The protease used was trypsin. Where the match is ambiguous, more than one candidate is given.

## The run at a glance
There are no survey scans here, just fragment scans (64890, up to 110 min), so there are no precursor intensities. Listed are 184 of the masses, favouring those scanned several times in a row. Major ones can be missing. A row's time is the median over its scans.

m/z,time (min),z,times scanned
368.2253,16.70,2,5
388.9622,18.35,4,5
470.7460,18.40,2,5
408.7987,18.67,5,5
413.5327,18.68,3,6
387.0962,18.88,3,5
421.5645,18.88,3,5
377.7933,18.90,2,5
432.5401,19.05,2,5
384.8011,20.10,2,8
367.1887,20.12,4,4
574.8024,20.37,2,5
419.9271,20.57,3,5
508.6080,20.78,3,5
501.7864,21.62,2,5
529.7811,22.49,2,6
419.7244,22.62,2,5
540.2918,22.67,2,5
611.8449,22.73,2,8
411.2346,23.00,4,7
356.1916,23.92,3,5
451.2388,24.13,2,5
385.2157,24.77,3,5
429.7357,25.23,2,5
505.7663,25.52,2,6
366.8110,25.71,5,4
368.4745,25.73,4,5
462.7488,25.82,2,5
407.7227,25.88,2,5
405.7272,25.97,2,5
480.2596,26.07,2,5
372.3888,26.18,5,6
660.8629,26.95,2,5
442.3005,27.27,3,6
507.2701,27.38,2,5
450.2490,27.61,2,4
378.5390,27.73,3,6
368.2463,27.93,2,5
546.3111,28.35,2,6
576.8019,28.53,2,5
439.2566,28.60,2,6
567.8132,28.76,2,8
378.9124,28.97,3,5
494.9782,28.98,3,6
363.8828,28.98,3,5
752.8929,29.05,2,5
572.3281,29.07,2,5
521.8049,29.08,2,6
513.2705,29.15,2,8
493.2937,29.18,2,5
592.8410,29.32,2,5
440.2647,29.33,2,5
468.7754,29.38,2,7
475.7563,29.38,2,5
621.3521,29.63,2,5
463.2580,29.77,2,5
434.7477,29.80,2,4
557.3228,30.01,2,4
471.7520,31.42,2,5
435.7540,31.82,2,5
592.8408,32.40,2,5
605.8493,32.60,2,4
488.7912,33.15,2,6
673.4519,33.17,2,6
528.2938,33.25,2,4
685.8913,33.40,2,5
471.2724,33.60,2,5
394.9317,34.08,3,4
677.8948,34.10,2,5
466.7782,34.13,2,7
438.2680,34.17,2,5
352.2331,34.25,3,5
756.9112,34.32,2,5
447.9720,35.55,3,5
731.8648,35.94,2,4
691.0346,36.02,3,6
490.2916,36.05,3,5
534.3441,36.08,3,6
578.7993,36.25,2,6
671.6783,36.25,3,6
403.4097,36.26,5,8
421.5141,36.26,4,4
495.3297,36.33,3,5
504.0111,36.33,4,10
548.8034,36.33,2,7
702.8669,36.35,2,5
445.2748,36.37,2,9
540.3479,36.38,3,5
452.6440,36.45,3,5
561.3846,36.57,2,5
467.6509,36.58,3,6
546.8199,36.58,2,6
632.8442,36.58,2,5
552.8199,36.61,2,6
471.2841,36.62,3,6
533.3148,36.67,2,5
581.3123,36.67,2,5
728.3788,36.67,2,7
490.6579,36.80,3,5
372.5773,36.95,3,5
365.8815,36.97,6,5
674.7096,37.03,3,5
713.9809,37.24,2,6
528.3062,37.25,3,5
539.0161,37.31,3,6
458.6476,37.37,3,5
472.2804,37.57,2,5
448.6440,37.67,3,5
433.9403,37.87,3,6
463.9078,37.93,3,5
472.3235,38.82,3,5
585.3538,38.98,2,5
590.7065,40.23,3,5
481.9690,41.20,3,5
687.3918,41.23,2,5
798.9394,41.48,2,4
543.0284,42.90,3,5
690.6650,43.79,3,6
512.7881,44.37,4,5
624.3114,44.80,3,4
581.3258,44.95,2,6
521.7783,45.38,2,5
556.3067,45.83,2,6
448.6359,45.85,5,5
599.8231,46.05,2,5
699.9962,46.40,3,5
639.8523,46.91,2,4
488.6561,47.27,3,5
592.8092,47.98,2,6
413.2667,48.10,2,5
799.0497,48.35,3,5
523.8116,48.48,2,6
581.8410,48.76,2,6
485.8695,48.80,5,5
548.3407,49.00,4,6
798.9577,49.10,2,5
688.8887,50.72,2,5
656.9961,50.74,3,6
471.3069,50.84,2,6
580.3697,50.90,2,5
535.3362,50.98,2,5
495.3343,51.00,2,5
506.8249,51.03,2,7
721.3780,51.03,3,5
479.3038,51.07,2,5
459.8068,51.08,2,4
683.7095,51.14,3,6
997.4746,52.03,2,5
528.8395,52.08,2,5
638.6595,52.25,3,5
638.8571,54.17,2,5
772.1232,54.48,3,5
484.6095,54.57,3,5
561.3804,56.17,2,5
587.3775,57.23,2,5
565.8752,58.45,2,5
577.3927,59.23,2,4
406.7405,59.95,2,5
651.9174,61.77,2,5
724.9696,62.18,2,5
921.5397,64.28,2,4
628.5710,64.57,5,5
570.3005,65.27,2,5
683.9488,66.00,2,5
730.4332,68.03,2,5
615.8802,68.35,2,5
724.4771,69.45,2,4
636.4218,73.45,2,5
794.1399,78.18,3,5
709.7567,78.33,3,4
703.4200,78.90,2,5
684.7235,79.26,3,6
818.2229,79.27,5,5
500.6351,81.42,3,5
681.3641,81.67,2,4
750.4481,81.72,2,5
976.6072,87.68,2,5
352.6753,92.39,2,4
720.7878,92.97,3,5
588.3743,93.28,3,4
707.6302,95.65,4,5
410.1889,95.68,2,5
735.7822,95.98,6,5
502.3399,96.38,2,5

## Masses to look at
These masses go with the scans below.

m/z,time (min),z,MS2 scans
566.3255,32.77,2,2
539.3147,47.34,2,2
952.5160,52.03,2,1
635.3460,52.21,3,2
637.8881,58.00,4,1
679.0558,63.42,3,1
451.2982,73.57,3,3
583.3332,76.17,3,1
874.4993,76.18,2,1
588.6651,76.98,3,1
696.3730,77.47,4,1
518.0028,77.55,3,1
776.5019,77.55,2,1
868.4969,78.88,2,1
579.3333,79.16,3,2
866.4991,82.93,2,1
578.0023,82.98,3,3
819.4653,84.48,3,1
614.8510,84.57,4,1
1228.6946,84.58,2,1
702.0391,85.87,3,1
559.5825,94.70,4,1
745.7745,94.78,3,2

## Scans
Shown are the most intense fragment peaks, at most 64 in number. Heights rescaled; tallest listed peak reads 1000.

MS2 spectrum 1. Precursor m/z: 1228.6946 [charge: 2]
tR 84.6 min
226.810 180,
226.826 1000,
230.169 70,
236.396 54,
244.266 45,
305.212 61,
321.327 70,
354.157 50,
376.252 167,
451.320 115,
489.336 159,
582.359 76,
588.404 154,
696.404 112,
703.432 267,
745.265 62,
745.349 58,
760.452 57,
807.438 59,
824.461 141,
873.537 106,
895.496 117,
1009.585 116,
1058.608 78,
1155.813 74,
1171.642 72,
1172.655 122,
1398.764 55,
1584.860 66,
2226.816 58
Identified fragments:
305.212: tag ion
376.252: b1
451.320: y1
489.336: b2
582.359: y2
588.404: b3
696.404: y3
703.432: b4
760.452: b5
807.438: y4-17
824.461: y4
873.537: b6
895.496: y5
1058.608: b8
1171.642: y7
1172.655: b10
1398.764: y10
Best match: [TMTpro]-ALVDGIGQGGIYLAQNMK[TMTpro]
Assignment confidence: 0.99

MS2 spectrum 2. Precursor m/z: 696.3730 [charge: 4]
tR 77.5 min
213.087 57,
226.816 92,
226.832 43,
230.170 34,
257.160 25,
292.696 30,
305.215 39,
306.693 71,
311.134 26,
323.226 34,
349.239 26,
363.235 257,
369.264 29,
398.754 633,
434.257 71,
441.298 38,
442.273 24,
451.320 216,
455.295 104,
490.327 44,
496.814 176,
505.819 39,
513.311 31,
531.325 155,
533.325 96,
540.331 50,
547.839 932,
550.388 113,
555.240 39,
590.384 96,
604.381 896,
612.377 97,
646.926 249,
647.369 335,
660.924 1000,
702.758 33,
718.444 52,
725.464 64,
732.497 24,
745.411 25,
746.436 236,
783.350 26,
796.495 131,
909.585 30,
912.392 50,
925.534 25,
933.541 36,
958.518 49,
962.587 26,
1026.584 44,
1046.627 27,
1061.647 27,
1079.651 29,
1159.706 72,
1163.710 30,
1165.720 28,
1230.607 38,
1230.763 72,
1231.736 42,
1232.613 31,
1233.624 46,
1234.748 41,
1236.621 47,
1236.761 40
Identified fragments:
305.215: tag ion
398.754: y4^2+
434.257: b1
451.320: y1
533.325: b2
550.388: y2
555.240: internal PDIGGD
647.369: b3
718.444: a4
732.497: y4-64
746.436: b4
796.495: y4
925.534: y5
958.518: b6
962.587: y6-64
1026.584: y6
1061.647: y7-64
Best match: [TMTpro]-EVNVPDIGGDEVEVTEVM[Oxidation]VK[TMTpro]
Assignment confidence: 0.99

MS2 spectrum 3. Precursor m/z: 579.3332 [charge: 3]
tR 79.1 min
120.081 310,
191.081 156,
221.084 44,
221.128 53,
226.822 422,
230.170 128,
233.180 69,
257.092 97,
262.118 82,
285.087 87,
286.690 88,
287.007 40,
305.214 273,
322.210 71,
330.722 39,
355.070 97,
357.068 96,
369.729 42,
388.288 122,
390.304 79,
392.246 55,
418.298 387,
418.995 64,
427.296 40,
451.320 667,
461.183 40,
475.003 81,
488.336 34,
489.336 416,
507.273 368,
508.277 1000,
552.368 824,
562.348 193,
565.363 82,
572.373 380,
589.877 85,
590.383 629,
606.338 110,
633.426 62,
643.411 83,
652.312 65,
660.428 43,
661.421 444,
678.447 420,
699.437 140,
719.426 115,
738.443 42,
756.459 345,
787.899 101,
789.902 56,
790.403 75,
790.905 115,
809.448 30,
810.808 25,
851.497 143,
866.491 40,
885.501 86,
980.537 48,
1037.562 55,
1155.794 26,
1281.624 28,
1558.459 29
Identified fragments:
120.081: imm(F)
262.118: internal AW[Trp->Kynurenin]
305.214: tag ion
369.729: y4-18^2+
390.304: a1
418.298: b1
451.320: y1
489.336: b2
552.368: y2
572.373: b3-18
590.383: b3
633.426: a4
643.411: b4-18
661.421: b4
699.437: y3
738.443: y4-18
756.459: y4
851.497: b5
885.501: y5
980.537: b6
1037.562: b7
Best match: [TMTpro]-LATAW[Trp->Kynurenin]EGFTK[TMTpro]
Assignment confidence: 0.90

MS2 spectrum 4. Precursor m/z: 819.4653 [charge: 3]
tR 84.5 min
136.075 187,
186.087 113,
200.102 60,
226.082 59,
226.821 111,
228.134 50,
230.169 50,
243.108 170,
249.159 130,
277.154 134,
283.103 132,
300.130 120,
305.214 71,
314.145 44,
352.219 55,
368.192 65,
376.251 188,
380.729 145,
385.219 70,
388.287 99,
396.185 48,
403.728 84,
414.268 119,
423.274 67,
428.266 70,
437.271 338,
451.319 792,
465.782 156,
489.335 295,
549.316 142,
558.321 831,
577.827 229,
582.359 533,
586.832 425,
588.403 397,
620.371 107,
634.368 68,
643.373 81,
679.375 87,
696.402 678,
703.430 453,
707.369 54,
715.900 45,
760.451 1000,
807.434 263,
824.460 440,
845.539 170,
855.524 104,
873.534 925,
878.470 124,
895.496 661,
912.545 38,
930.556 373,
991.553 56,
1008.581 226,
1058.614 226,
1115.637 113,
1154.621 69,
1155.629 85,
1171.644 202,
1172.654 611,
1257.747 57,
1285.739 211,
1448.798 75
The same neutral mass as scan 1, at another charge and at about the same time. The peaks in common include that scan's b8, b10, y1, y2, y3, y4, y5 and y7.
Identified fragments:
136.075: imm(Y)
186.087: internal GQ
200.102: internal AQ
228.134: internal GIG
243.108: internal QN
249.159: internal IY-28
277.154: internal IY
300.130: internal GQGG
305.214: tag ion
314.145: internal AQN
376.251: b1
451.319: y1
489.335: b2
582.359: y2
588.403: b3
679.375: y3-17
696.402: y3
703.430: b4
760.451: b5
807.434: y4-17
824.460: y4
845.539: a6
855.524: b6-18
873.534: b6
878.470: y5-17
895.496: y5
912.545: b7-18
930.556: b7
991.553: y6-17
1008.581: y6
1058.614: b8
1115.637: b9
1154.621: y7-17
1155.629: b10-17
1171.644: y7
1172.654: b10
1257.747: a11
1285.739: b11
1448.798: b12
Best match: [TMTpro]-ALVDGIGQGGIYLAQNMK[TMTpro]
Assignment confidence: 0.99

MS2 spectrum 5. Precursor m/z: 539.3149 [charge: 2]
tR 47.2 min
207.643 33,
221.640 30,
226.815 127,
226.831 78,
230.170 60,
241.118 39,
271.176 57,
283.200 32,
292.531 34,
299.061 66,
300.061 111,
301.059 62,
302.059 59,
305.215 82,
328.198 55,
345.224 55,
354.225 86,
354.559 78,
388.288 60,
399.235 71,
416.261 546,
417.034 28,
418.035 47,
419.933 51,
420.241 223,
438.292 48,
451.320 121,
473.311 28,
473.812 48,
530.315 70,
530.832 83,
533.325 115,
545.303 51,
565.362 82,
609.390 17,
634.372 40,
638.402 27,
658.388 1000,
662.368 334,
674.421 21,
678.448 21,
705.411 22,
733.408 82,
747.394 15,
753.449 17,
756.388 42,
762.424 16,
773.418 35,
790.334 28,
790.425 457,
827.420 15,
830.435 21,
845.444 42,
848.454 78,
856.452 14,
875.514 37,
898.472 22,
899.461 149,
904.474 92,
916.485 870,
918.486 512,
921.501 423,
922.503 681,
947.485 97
Identified fragments:
271.176: y2-17
305.215: tag ion
328.198: y3-17
345.224: y3
399.235: y4-17
416.261: y4
420.241: b1
533.325: b2
545.303: y5
634.372: a3
658.388: y6
662.368: b3
705.411: a4
733.408: b4
790.425: b5
Best match: [TMTpro]-DIEAGIR
Assignment confidence: 0.98

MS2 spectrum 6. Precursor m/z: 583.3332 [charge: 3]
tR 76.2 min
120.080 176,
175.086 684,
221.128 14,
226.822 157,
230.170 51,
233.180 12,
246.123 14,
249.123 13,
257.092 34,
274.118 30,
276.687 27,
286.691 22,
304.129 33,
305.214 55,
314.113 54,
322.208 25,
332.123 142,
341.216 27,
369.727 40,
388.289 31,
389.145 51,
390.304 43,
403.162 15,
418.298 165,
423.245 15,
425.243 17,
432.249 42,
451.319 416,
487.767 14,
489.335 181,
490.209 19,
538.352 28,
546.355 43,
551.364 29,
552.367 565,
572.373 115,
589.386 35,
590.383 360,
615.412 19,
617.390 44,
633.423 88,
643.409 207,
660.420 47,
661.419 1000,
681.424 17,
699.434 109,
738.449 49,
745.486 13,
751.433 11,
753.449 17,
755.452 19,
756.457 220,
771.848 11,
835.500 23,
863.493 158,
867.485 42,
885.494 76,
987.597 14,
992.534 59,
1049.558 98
Compared with scan 3, the neutral mass is about 12.00 Da heavier. Recurring here: that scan's b2, b3, b4, y1, y2, y3, y4 and y5. Moved by the same mass: that scan's b5 to 863.493, b6 to 992.534, b7 to 1049.558.
Identified fragments:
120.080: imm(F)
221.128: internal FT-28
246.123: internal AW[Oxidation]-28
249.123: internal FT
274.118: internal AW[Oxidation]
276.687: y2^2+
304.129: internal W[Oxidation]E-28
305.214: tag ion
314.113: internal W[Oxidation]E-18
332.123: internal W[Oxidation]E
341.216: y3-18^2+
369.727: y4-18^2+
389.145: internal W[Oxidation]EG
390.304: a1
403.162: internal AW[Oxidation]E
418.298: b1
451.319: y1
489.335: b2
552.367: y2
572.373: b3-18
590.383: b3
633.423: a4
643.409: b4-18
661.419: b4
681.424: y3-18
699.434: y3
738.449: y4-18
756.457: y4
835.500: a5
863.493: b5
867.485: y5-18
885.494: y5
992.534: b6
1049.558: b7
Best match: [TMTpro]-LATAW[Oxidation]EGFTK[TMTpro]
Assignment confidence: 0.90

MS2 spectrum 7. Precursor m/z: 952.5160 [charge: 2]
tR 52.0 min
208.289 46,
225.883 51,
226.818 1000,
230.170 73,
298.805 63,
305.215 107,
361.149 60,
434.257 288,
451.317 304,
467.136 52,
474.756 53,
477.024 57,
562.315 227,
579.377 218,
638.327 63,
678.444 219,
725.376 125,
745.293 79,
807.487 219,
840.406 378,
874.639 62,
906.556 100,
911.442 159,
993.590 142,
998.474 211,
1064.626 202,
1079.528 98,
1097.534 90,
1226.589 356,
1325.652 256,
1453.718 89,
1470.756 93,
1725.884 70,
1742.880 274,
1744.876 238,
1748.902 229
Identified fragments:
305.215: tag ion
434.257: b1
451.317: y1
562.315: b2
579.377: y2
678.444: y3
725.376: b3
807.487: y4
840.406: b4
906.556: y5
911.442: b5
993.590: y6
998.474: b6
1064.626: y7
1079.528: b7-18
1097.534: b7
1226.589: b8
1325.652: b9
1453.718: b10
Best match: [TMTpro]-EQYDASVEVQK[TMTpro]
Assignment confidence: 0.99

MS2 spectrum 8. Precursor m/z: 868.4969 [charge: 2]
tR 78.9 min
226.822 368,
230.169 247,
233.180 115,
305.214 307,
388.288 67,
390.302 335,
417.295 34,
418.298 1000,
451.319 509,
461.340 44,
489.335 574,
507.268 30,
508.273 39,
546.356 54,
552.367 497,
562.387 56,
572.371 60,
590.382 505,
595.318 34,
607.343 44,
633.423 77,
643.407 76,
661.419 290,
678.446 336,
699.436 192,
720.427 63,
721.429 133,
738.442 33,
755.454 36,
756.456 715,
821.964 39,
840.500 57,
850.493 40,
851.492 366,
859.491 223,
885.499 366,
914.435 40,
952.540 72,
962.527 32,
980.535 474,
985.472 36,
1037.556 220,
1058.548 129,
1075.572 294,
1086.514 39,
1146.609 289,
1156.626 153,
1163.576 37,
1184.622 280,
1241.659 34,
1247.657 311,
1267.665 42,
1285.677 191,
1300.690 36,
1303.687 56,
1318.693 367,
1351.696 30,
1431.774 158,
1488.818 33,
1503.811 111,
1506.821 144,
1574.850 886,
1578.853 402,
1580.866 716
Same neutral mass as scan 3, in a different charge state and at about the same time. The peaks in common include scan 3's b5, b6, b7, y1, y2, y3, y4 and y5.
Identified fragments:
305.214: tag ion
390.302: a1
418.298: b1
451.319: y1
461.340: a2
489.335: b2
552.367: y2
562.387: a3
572.371: b3-18
590.382: b3
633.423: a4
643.407: b4-18
661.419: b4
699.436: y3
738.442: y4-18
756.456: y4
851.492: b5
859.491: prec-18^2+
885.499: y5
952.540: a6
962.527: b6-18
980.535: b6
1037.556: b7
1058.548: y6-17
1075.572: y6
1146.609: y7
1156.626: a8
1184.622: b8
1247.657: y8
1267.665: b9-18
1285.677: b9
1300.690: y9-18
1318.693: y9
Best match: [TMTpro]-LATAW[Trp->Kynurenin]EGFTK[TMTpro]
Assignment confidence: 0.90

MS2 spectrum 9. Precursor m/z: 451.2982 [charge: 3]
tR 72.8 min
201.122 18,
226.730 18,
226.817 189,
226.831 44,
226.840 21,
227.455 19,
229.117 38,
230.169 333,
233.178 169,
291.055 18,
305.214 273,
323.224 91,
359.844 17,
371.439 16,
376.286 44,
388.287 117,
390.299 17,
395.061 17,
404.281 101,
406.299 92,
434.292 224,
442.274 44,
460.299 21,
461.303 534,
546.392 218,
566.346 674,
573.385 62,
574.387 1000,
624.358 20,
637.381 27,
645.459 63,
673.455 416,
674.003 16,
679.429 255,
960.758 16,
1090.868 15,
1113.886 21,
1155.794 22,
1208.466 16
Identified fragments:
201.122: internal LD-28
229.117: internal LD
305.214: tag ion
376.286: a1
404.281: b1
434.292: y1-17
461.303: b2
546.392: a3
566.346: y2
574.387: b3
645.459: a4
673.455: b4
679.429: y3
Best match: [TMTpro]-VGLVLDK[TMTpro]
Assignment confidence: 0.90

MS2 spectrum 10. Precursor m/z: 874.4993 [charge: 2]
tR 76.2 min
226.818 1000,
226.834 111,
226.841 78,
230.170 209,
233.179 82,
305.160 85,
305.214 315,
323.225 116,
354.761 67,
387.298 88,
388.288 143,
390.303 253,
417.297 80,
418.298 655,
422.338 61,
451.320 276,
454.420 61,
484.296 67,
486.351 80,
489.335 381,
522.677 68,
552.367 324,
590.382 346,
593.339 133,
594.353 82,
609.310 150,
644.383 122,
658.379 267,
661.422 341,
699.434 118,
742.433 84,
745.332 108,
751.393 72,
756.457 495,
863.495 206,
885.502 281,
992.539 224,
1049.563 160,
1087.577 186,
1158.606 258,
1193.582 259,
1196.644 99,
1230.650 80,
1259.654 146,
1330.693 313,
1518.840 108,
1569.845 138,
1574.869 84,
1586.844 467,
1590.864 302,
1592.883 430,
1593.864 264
The same neutral mass as scan 6, at another charge and at about the same time. The peaks in common include that scan's b5, b6, b7, y1, y2, y3, y4 and y5.
Identified fragments:
305.214: tag ion
390.303: a1
418.298: b1
451.320: y1
489.335: b2
552.367: y2
590.382: b3
661.422: b4
699.434: y3
756.457: y4
863.495: b5
885.502: y5
992.539: b6
1049.563: b7
1087.577: y6
1158.606: y7
1196.644: b8
1259.654: y8
1330.693: y9
Best match: [TMTpro]-LATAW[Oxidation]EGFTK[TMTpro]
Assignment confidence: 0.90

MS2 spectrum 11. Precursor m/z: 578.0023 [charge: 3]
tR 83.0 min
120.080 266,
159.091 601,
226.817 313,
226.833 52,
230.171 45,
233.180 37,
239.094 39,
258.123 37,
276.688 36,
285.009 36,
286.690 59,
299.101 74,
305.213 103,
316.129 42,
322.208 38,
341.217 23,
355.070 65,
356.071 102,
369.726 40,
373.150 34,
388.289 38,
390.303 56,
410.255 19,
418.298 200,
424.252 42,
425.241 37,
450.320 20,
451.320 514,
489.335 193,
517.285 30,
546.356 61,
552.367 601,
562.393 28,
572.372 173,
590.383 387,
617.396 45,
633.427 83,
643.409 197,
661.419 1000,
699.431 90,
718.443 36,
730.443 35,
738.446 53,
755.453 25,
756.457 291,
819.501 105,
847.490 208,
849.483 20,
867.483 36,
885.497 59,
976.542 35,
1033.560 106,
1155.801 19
Compared with scan 3, this peptide measures about 3.99 Da lighter. The peaks in common include scan 3's b2, b3, b4, y1, y2, y3, y4 and y5. Shifted by that mass: that scan's b6 to 976.542, b7 to 1033.560.
Identified fragments:
120.080: imm(F)
159.091: imm(W)
258.123: internal AW
276.688: y2^2+
305.213: tag ion
316.129: internal WE
341.217: y3-18^2+
369.726: y4-18^2+
373.150: internal WEG
390.303: a1
418.298: b1
451.320: y1
489.335: b2
552.367: y2
562.393: a3
572.372: b3-18
590.383: b3
633.427: a4
643.409: b4-18
661.419: b4
699.431: y3
738.446: y4-18
756.457: y4
867.483: y5-18
885.497: y5
976.542: b6
1033.560: b7
Best match: [TMTpro]-LATAWEGFTK[TMTpro]
Assignment confidence: 0.99

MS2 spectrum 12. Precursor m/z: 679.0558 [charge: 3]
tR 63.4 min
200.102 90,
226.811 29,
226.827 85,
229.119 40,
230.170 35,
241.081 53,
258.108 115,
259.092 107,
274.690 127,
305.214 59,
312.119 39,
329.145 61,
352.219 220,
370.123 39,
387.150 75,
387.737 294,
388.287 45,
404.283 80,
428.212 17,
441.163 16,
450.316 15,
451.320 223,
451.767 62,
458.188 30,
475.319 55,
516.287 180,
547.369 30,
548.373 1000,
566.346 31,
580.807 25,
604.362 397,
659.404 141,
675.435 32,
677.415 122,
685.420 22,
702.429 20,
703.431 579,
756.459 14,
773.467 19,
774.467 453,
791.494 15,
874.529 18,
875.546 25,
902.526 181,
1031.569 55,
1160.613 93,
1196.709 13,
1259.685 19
Identified fragments:
200.102: internal AQ
229.119: internal EV
241.081: internal EE-18
258.108: internal QE
259.092: internal EE
274.690: y2^2+
305.214: tag ion
329.145: internal AQE
387.150: internal QEE
404.283: b1
428.212: internal EVAQ
451.320: y1
458.188: internal AQEE
475.319: b2
548.373: y2
604.362: b3
659.404: y3-18
675.435: a4
677.415: y3
685.420: b4-18
703.431: b4
756.459: b5-18
774.467: b5
874.529: a6
875.546: y5
902.526: b6
1031.569: b7
1160.613: b8
1259.685: b9
Best match: [TMTpro]-VAEVAQEEVVEPK[TMTpro]
Assignment confidence: 0.99

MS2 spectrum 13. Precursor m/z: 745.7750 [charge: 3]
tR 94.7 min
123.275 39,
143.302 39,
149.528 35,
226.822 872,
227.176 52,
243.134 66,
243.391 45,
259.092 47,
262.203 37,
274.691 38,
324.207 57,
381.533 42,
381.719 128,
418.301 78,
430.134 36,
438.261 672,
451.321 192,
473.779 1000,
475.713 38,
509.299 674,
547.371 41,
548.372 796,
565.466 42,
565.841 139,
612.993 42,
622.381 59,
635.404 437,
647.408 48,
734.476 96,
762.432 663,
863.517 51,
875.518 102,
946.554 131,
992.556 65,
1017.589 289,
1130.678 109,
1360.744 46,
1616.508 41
Identified fragments:
227.176: internal LL
243.134: internal LE
259.092: internal EE
274.691: y2^2+
418.301: b1
451.321: y1
548.372: y2
635.404: y3
647.408: b4
734.476: y4
762.432: b5
863.517: y5
875.518: b6
946.554: b7
992.556: y6
1017.589: b8
1130.678: b9
Best match: [TMTpro]-LSAADLAALLEEVSPK[TMTpro]
Assignment confidence: 0.99

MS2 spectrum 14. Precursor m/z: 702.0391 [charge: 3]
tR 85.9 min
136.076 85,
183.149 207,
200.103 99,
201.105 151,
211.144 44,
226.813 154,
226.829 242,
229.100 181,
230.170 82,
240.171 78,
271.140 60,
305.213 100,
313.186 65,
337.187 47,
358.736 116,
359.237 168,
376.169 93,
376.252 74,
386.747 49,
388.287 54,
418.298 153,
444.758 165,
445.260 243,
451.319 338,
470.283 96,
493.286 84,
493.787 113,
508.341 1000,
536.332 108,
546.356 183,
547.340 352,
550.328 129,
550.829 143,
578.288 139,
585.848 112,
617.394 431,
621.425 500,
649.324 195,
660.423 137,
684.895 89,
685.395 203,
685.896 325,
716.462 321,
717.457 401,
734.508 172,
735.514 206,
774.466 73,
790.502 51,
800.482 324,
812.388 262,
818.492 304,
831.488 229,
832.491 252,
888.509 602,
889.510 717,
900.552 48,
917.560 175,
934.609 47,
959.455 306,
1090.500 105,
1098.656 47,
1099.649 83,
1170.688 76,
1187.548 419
Identified fragments:
136.076: imm(Y)
305.213: tag ion
376.169: internal PMF
418.298: b1
547.340: b2
578.288: y6
649.324: y7
660.423: b3
790.502: a5
800.482: b5-18
812.388: y8
818.492: b5
917.560: b6
959.455: y9
1090.500: y10
1187.548: y11
Best match: [TMTpro]-LEIGTVPMFYATASGSR
Assignment confidence: 0.99

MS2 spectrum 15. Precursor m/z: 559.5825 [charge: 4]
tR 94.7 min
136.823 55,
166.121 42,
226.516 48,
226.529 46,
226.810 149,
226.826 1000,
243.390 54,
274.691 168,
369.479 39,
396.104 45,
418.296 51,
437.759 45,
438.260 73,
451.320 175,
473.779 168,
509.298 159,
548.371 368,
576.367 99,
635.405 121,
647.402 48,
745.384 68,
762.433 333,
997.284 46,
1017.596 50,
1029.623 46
The same neutral mass as scan 13, at another charge and at about the same time. The peaks in common include scan 13's b1, b4, b5, b8, y1, y2, y2^2+ and y3.
Identified fragments:
274.691: y2^2+
418.296: b1
451.320: y1
548.371: y2
576.367: b3
635.405: y3
647.402: b4
762.433: b5
1017.596: b8
Best match: [TMTpro]-LSAADLAALLEEVSPK[TMTpro]
Assignment confidence: 0.99

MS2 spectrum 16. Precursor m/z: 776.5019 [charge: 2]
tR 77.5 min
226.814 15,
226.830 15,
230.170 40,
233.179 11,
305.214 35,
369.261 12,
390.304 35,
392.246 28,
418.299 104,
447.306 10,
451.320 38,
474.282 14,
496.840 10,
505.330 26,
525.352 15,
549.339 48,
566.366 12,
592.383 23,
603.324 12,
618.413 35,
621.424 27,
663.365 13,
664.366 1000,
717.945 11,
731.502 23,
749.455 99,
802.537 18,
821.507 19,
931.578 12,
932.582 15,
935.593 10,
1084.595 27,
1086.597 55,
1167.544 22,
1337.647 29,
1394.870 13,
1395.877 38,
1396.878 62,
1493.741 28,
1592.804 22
Identified fragments:
305.214: tag ion
392.246: b1
451.320: y1
505.330: b2
618.413: b3
621.424: y3
731.502: b4
802.537: b5
821.507: y5
931.578: b6
Best match: [TMTpro]-SILLAEGIK[TMTpro]
Assignment confidence: 0.90
Likely co-fragmented peptide: [TMTpro]-K[TMTpro]VGVGLGTNYEEWLR, charge 3, m/z 777.11; its peaks: y3 474.282, y4 603.324, y9 1167.544, y11 1337.647, y13 1493.741, y14 1592.804

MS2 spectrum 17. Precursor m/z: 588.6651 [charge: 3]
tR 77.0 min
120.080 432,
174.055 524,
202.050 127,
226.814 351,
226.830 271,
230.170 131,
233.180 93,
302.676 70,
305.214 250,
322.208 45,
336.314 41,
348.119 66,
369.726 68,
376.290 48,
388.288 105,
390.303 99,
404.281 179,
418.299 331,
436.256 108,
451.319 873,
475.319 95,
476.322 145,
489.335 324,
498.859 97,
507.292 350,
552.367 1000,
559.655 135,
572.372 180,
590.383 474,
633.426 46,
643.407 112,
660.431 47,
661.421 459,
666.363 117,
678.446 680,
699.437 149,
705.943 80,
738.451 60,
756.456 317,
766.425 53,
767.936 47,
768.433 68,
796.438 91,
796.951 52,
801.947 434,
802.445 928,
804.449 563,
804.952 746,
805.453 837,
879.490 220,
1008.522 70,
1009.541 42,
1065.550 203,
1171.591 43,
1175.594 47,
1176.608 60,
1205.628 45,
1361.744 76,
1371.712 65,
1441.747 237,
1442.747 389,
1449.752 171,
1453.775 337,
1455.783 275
Against scan 11, the neutral mass is about 31.99 Da heavier. Shared peaks include that scan's b1, b2, b3, b4, y1, y2, y3 and y4. Moved by the same mass: scan 11's b6 to 1008.522, b7 to 1065.550.
Identified fragments:
120.080: imm(F)
305.214: tag ion
369.726: y4-18^2+
390.303: a1
418.299: b1
451.319: y1
489.335: b2
552.367: y2
572.372: b3-18
590.383: b3
633.426: a4
643.407: b4-18
661.421: b4
699.437: y3
738.451: y4-18
756.456: y4
879.490: b5
1008.522: b6
1065.550: b7
Best match: [TMTpro]-LATAW[Dioxidation]EGFTK[TMTpro]
Assignment confidence: 0.90

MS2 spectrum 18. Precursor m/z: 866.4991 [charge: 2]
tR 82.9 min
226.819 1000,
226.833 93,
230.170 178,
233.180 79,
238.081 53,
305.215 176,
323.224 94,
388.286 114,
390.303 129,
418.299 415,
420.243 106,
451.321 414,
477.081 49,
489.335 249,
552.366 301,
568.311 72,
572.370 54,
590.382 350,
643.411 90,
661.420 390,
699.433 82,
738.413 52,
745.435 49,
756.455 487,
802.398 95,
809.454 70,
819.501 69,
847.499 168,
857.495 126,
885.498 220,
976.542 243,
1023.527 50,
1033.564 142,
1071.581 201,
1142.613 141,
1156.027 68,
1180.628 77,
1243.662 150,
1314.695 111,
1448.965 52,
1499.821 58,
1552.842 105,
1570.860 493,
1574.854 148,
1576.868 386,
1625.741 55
The same neutral mass as scan 11, in a different charge state and at about the same time. Recurring here: that scan's b4, b6, b7, y1, y2, y3, y4 and y5.
Identified fragments:
305.215: tag ion
390.303: a1
418.299: b1
451.321: y1
489.335: b2
552.366: y2
572.370: b3-18
590.382: b3
643.411: b4-18
661.420: b4
699.433: y3
756.455: y4
819.501: a5
847.499: b5
857.495: prec-18^2+
885.498: y5
976.542: b6
1033.564: b7
1071.581: y6
1142.613: y7
1180.628: b8
1243.662: y8
1314.695: y9
Best match: [TMTpro]-LATAWEGFTK[TMTpro]
Assignment confidence: 0.99

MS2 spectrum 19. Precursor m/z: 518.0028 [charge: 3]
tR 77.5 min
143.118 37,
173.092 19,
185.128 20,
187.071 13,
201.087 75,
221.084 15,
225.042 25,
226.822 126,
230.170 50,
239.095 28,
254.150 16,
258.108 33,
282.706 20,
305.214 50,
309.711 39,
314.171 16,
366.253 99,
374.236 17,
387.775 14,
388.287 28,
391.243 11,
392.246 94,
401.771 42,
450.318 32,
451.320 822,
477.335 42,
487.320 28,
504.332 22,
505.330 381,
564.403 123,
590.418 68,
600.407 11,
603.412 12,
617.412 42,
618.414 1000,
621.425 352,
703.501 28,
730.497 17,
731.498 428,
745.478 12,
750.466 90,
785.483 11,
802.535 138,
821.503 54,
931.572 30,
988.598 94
Same neutral mass as scan 16, at another charge and at about the same time. Shared peaks include that scan's b2, b3, b4, b5, b6, y1, y3 and y5.
Identified fragments:
173.092: internal AE-28
185.128: internal LA
187.071: internal EG
201.087: internal AE
258.108: internal AEG
282.706: y2^2+
305.214: tag ion
314.171: internal LAE
392.246: b1
451.320: y1
477.335: a2
487.320: b2-18
505.330: b2
564.403: y2
590.418: a3
600.407: b3-18
603.412: y3-18
618.414: b3
621.425: y3
703.501: a4
731.498: b4
750.466: y4
802.535: b5
821.503: y5
931.572: b6
988.598: b7
Best match: [TMTpro]-SILLAEGIK[TMTpro]
Assignment confidence: 0.99

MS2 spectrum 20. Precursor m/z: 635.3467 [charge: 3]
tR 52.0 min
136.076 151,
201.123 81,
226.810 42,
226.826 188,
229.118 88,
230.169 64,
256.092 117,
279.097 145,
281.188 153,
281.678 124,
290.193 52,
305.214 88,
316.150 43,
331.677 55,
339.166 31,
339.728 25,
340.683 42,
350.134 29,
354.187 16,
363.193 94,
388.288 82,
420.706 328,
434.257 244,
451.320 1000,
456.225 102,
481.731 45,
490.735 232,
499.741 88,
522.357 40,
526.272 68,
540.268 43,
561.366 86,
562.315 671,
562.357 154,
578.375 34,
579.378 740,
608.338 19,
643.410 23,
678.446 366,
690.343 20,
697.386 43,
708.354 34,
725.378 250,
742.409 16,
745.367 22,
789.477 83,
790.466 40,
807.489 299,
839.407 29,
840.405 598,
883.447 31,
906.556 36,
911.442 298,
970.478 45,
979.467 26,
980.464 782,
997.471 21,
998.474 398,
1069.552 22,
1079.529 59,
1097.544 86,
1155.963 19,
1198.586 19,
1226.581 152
Same neutral mass as scan 7, at another charge and at about the same time. The peaks in common include scan 7's b6, b7, b8, y1, y2, y3, y4 and y5.
Identified fragments:
136.076: imm(Y)
201.123: internal VE-28
229.118: internal VE
279.097: internal YD
281.678: y2-17^2+
290.193: y2^2+
305.214: tag ion
316.150: internal SVE
339.728: y3^2+
350.134: internal YDA
434.257: b1
451.320: y1
561.366: y2-18
562.315: b2
562.357: y2-17
579.378: y2
678.446: y3
697.386: a3
708.354: b3-17
725.378: b3
789.477: y4-18
790.466: y4-17
807.489: y4
840.405: b4
883.447: a5
906.556: y5
911.442: b5
970.478: a6
980.464: b6-18
998.474: b6
1069.552: a7
1079.529: b7-18
1097.544: b7
1198.586: a8
1226.581: b8
Best match: [TMTpro]-EQYDASVEVQK[TMTpro]
Assignment confidence: 0.99

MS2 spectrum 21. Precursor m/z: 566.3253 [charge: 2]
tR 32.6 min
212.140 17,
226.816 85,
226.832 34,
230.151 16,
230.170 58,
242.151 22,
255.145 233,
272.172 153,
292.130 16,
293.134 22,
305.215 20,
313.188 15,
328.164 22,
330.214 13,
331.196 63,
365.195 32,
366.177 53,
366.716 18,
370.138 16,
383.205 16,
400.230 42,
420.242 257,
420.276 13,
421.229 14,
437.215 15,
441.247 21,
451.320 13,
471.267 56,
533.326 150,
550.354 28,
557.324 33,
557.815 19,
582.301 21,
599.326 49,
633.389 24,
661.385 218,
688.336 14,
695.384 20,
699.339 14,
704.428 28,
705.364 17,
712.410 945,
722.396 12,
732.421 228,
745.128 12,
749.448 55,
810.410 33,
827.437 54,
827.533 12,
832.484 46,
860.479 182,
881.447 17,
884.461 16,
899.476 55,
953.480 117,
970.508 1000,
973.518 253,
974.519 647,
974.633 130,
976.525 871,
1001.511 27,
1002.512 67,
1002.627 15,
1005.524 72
Identified fragments:
255.145: y2-17
272.172: y2
305.215: tag ion
313.188: internal IQA
328.164: internal QAQ
383.205: y3-17
400.230: y3
420.242: b1
441.247: internal IQAQ
471.267: y4
533.326: b2
557.324: prec-18^2+
557.815: prec-17^2+
582.301: y5-17
599.326: y5
633.389: a3
661.385: b3
695.384: y6-17
704.428: a4
712.410: y6
732.421: b4
832.484: a5
860.479: b5
Best match: [TMTpro]-DIQAQPR
Assignment confidence: 0.99

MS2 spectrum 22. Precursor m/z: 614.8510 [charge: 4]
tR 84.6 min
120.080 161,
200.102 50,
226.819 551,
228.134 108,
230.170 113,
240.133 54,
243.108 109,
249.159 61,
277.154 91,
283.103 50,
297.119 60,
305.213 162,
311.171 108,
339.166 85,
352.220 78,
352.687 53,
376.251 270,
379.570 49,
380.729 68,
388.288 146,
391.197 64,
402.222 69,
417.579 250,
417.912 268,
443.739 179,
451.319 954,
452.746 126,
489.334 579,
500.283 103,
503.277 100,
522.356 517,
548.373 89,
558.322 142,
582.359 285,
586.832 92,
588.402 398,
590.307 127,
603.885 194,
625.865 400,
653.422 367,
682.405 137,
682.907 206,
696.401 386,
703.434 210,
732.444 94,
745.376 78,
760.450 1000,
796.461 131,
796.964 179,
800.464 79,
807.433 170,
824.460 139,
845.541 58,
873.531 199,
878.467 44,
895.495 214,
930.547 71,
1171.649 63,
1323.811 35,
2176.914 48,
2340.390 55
Same neutral mass as scan 1, in a different charge state and at about the same time. Recurring here: scan 1's b5, b6, y1, y2, y3, y4, y5 and y7.
Identified fragments:
200.102: internal AQ
228.134: internal GIG
243.108: internal QN
249.159: internal IY-28
277.154: internal IY
305.213: tag ion
376.251: b1
391.197: internal GGIY
451.319: y1
489.334: b2
582.359: y2
588.402: b3
696.401: y3
703.434: b4
760.450: b5
807.433: y4-17
824.460: y4
845.541: a6
873.531: b6
878.467: y5-17
895.495: y5
930.547: b7
1171.649: y7
Best match: [TMTpro]-ALVDGIGQGGIYLAQNMK[TMTpro]
Assignment confidence: 0.99

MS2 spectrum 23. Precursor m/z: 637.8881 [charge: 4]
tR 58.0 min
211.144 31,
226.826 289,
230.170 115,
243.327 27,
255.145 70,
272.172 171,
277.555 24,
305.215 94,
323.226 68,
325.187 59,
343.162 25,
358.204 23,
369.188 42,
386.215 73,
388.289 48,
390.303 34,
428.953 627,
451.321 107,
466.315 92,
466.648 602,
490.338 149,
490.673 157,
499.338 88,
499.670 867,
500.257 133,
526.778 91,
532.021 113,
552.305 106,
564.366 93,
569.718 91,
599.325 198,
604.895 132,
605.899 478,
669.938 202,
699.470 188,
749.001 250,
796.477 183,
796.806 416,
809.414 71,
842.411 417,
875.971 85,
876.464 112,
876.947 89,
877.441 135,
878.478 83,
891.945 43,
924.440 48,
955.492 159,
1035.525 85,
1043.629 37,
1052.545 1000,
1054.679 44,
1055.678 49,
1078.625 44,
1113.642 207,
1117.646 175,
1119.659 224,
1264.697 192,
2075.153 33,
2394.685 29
Identified fragments:
211.144: internal PL
255.145: y2-17
272.172: y2
305.215: tag ion
325.187: internal PLN
343.162: internal NEV
369.188: y3-17
386.215: y3
428.953: b3^3+
466.648: b4^3+
499.670: b5^3+
500.257: y4
526.778: y9^2+
532.021: b6^3+
569.718: b7^3+
599.325: y5
699.470: b4^2+
749.001: b5^2+
842.411: y7
955.492: y8
1035.525: y9-17
1052.545: y9
1264.697: y11
Best match: [TMTpro]-K[TMTpro]K[TMTpro]DLVPLNEVNNPR
Assignment confidence: 0.99

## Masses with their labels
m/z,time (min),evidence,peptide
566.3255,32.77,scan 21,[TMTpro]-DIQAQPR
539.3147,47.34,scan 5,[TMTpro]-DIEAGIR
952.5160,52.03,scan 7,[TMTpro]-EQYDASVEVQK[TMTpro]
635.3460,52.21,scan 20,[TMTpro]-EQYDASVEVQK[TMTpro]
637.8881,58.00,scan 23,[TMTpro]-K[TMTpro]K[TMTpro]DLVPLNEVNNPR
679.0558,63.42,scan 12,[TMTpro]-VAEVAQEEVVEPK[TMTpro]
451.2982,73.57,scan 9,[TMTpro]-VGLVLDK[TMTpro]
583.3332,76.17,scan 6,[TMTpro]-LATAW[Oxidation]EGFTK[TMTpro]
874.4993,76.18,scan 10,[TMTpro]-LATAW[Oxidation]EGFTK[TMTpro]
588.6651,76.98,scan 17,[TMTpro]-LATAW[Dioxidation]EGFTK[TMTpro]
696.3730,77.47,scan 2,[TMTpro]-EVNVPDIGGDEVEVTEVM[Oxidation]VK[TMTpro]
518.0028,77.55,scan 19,[TMTpro]-SILLAEGIK[TMTpro]
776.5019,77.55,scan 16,[TMTpro]-SILLAEGIK[TMTpro]
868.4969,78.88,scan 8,[TMTpro]-LATAW[Trp->Kynurenin]EGFTK[TMTpro]
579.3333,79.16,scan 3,[TMTpro]-LATAW[Trp->Kynurenin]EGFTK[TMTpro]
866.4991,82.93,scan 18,[TMTpro]-LATAWEGFTK[TMTpro]
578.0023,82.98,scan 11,[TMTpro]-LATAWEGFTK[TMTpro]
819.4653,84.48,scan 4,[TMTpro]-ALVDGIGQGGIYLAQNMK[TMTpro]
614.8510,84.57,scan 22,[TMTpro]-ALVDGIGQGGIYLAQNMK[TMTpro]
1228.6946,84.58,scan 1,[TMTpro]-ALVDGIGQGGIYLAQNMK[TMTpro]
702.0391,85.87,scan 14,[TMTpro]-LEIGTVPMFYATASGSR
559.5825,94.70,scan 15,[TMTpro]-LSAADLAALLEEVSPK[TMTpro]
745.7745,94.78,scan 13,[TMTpro]-LSAADLAALLEEVSPK[TMTpro]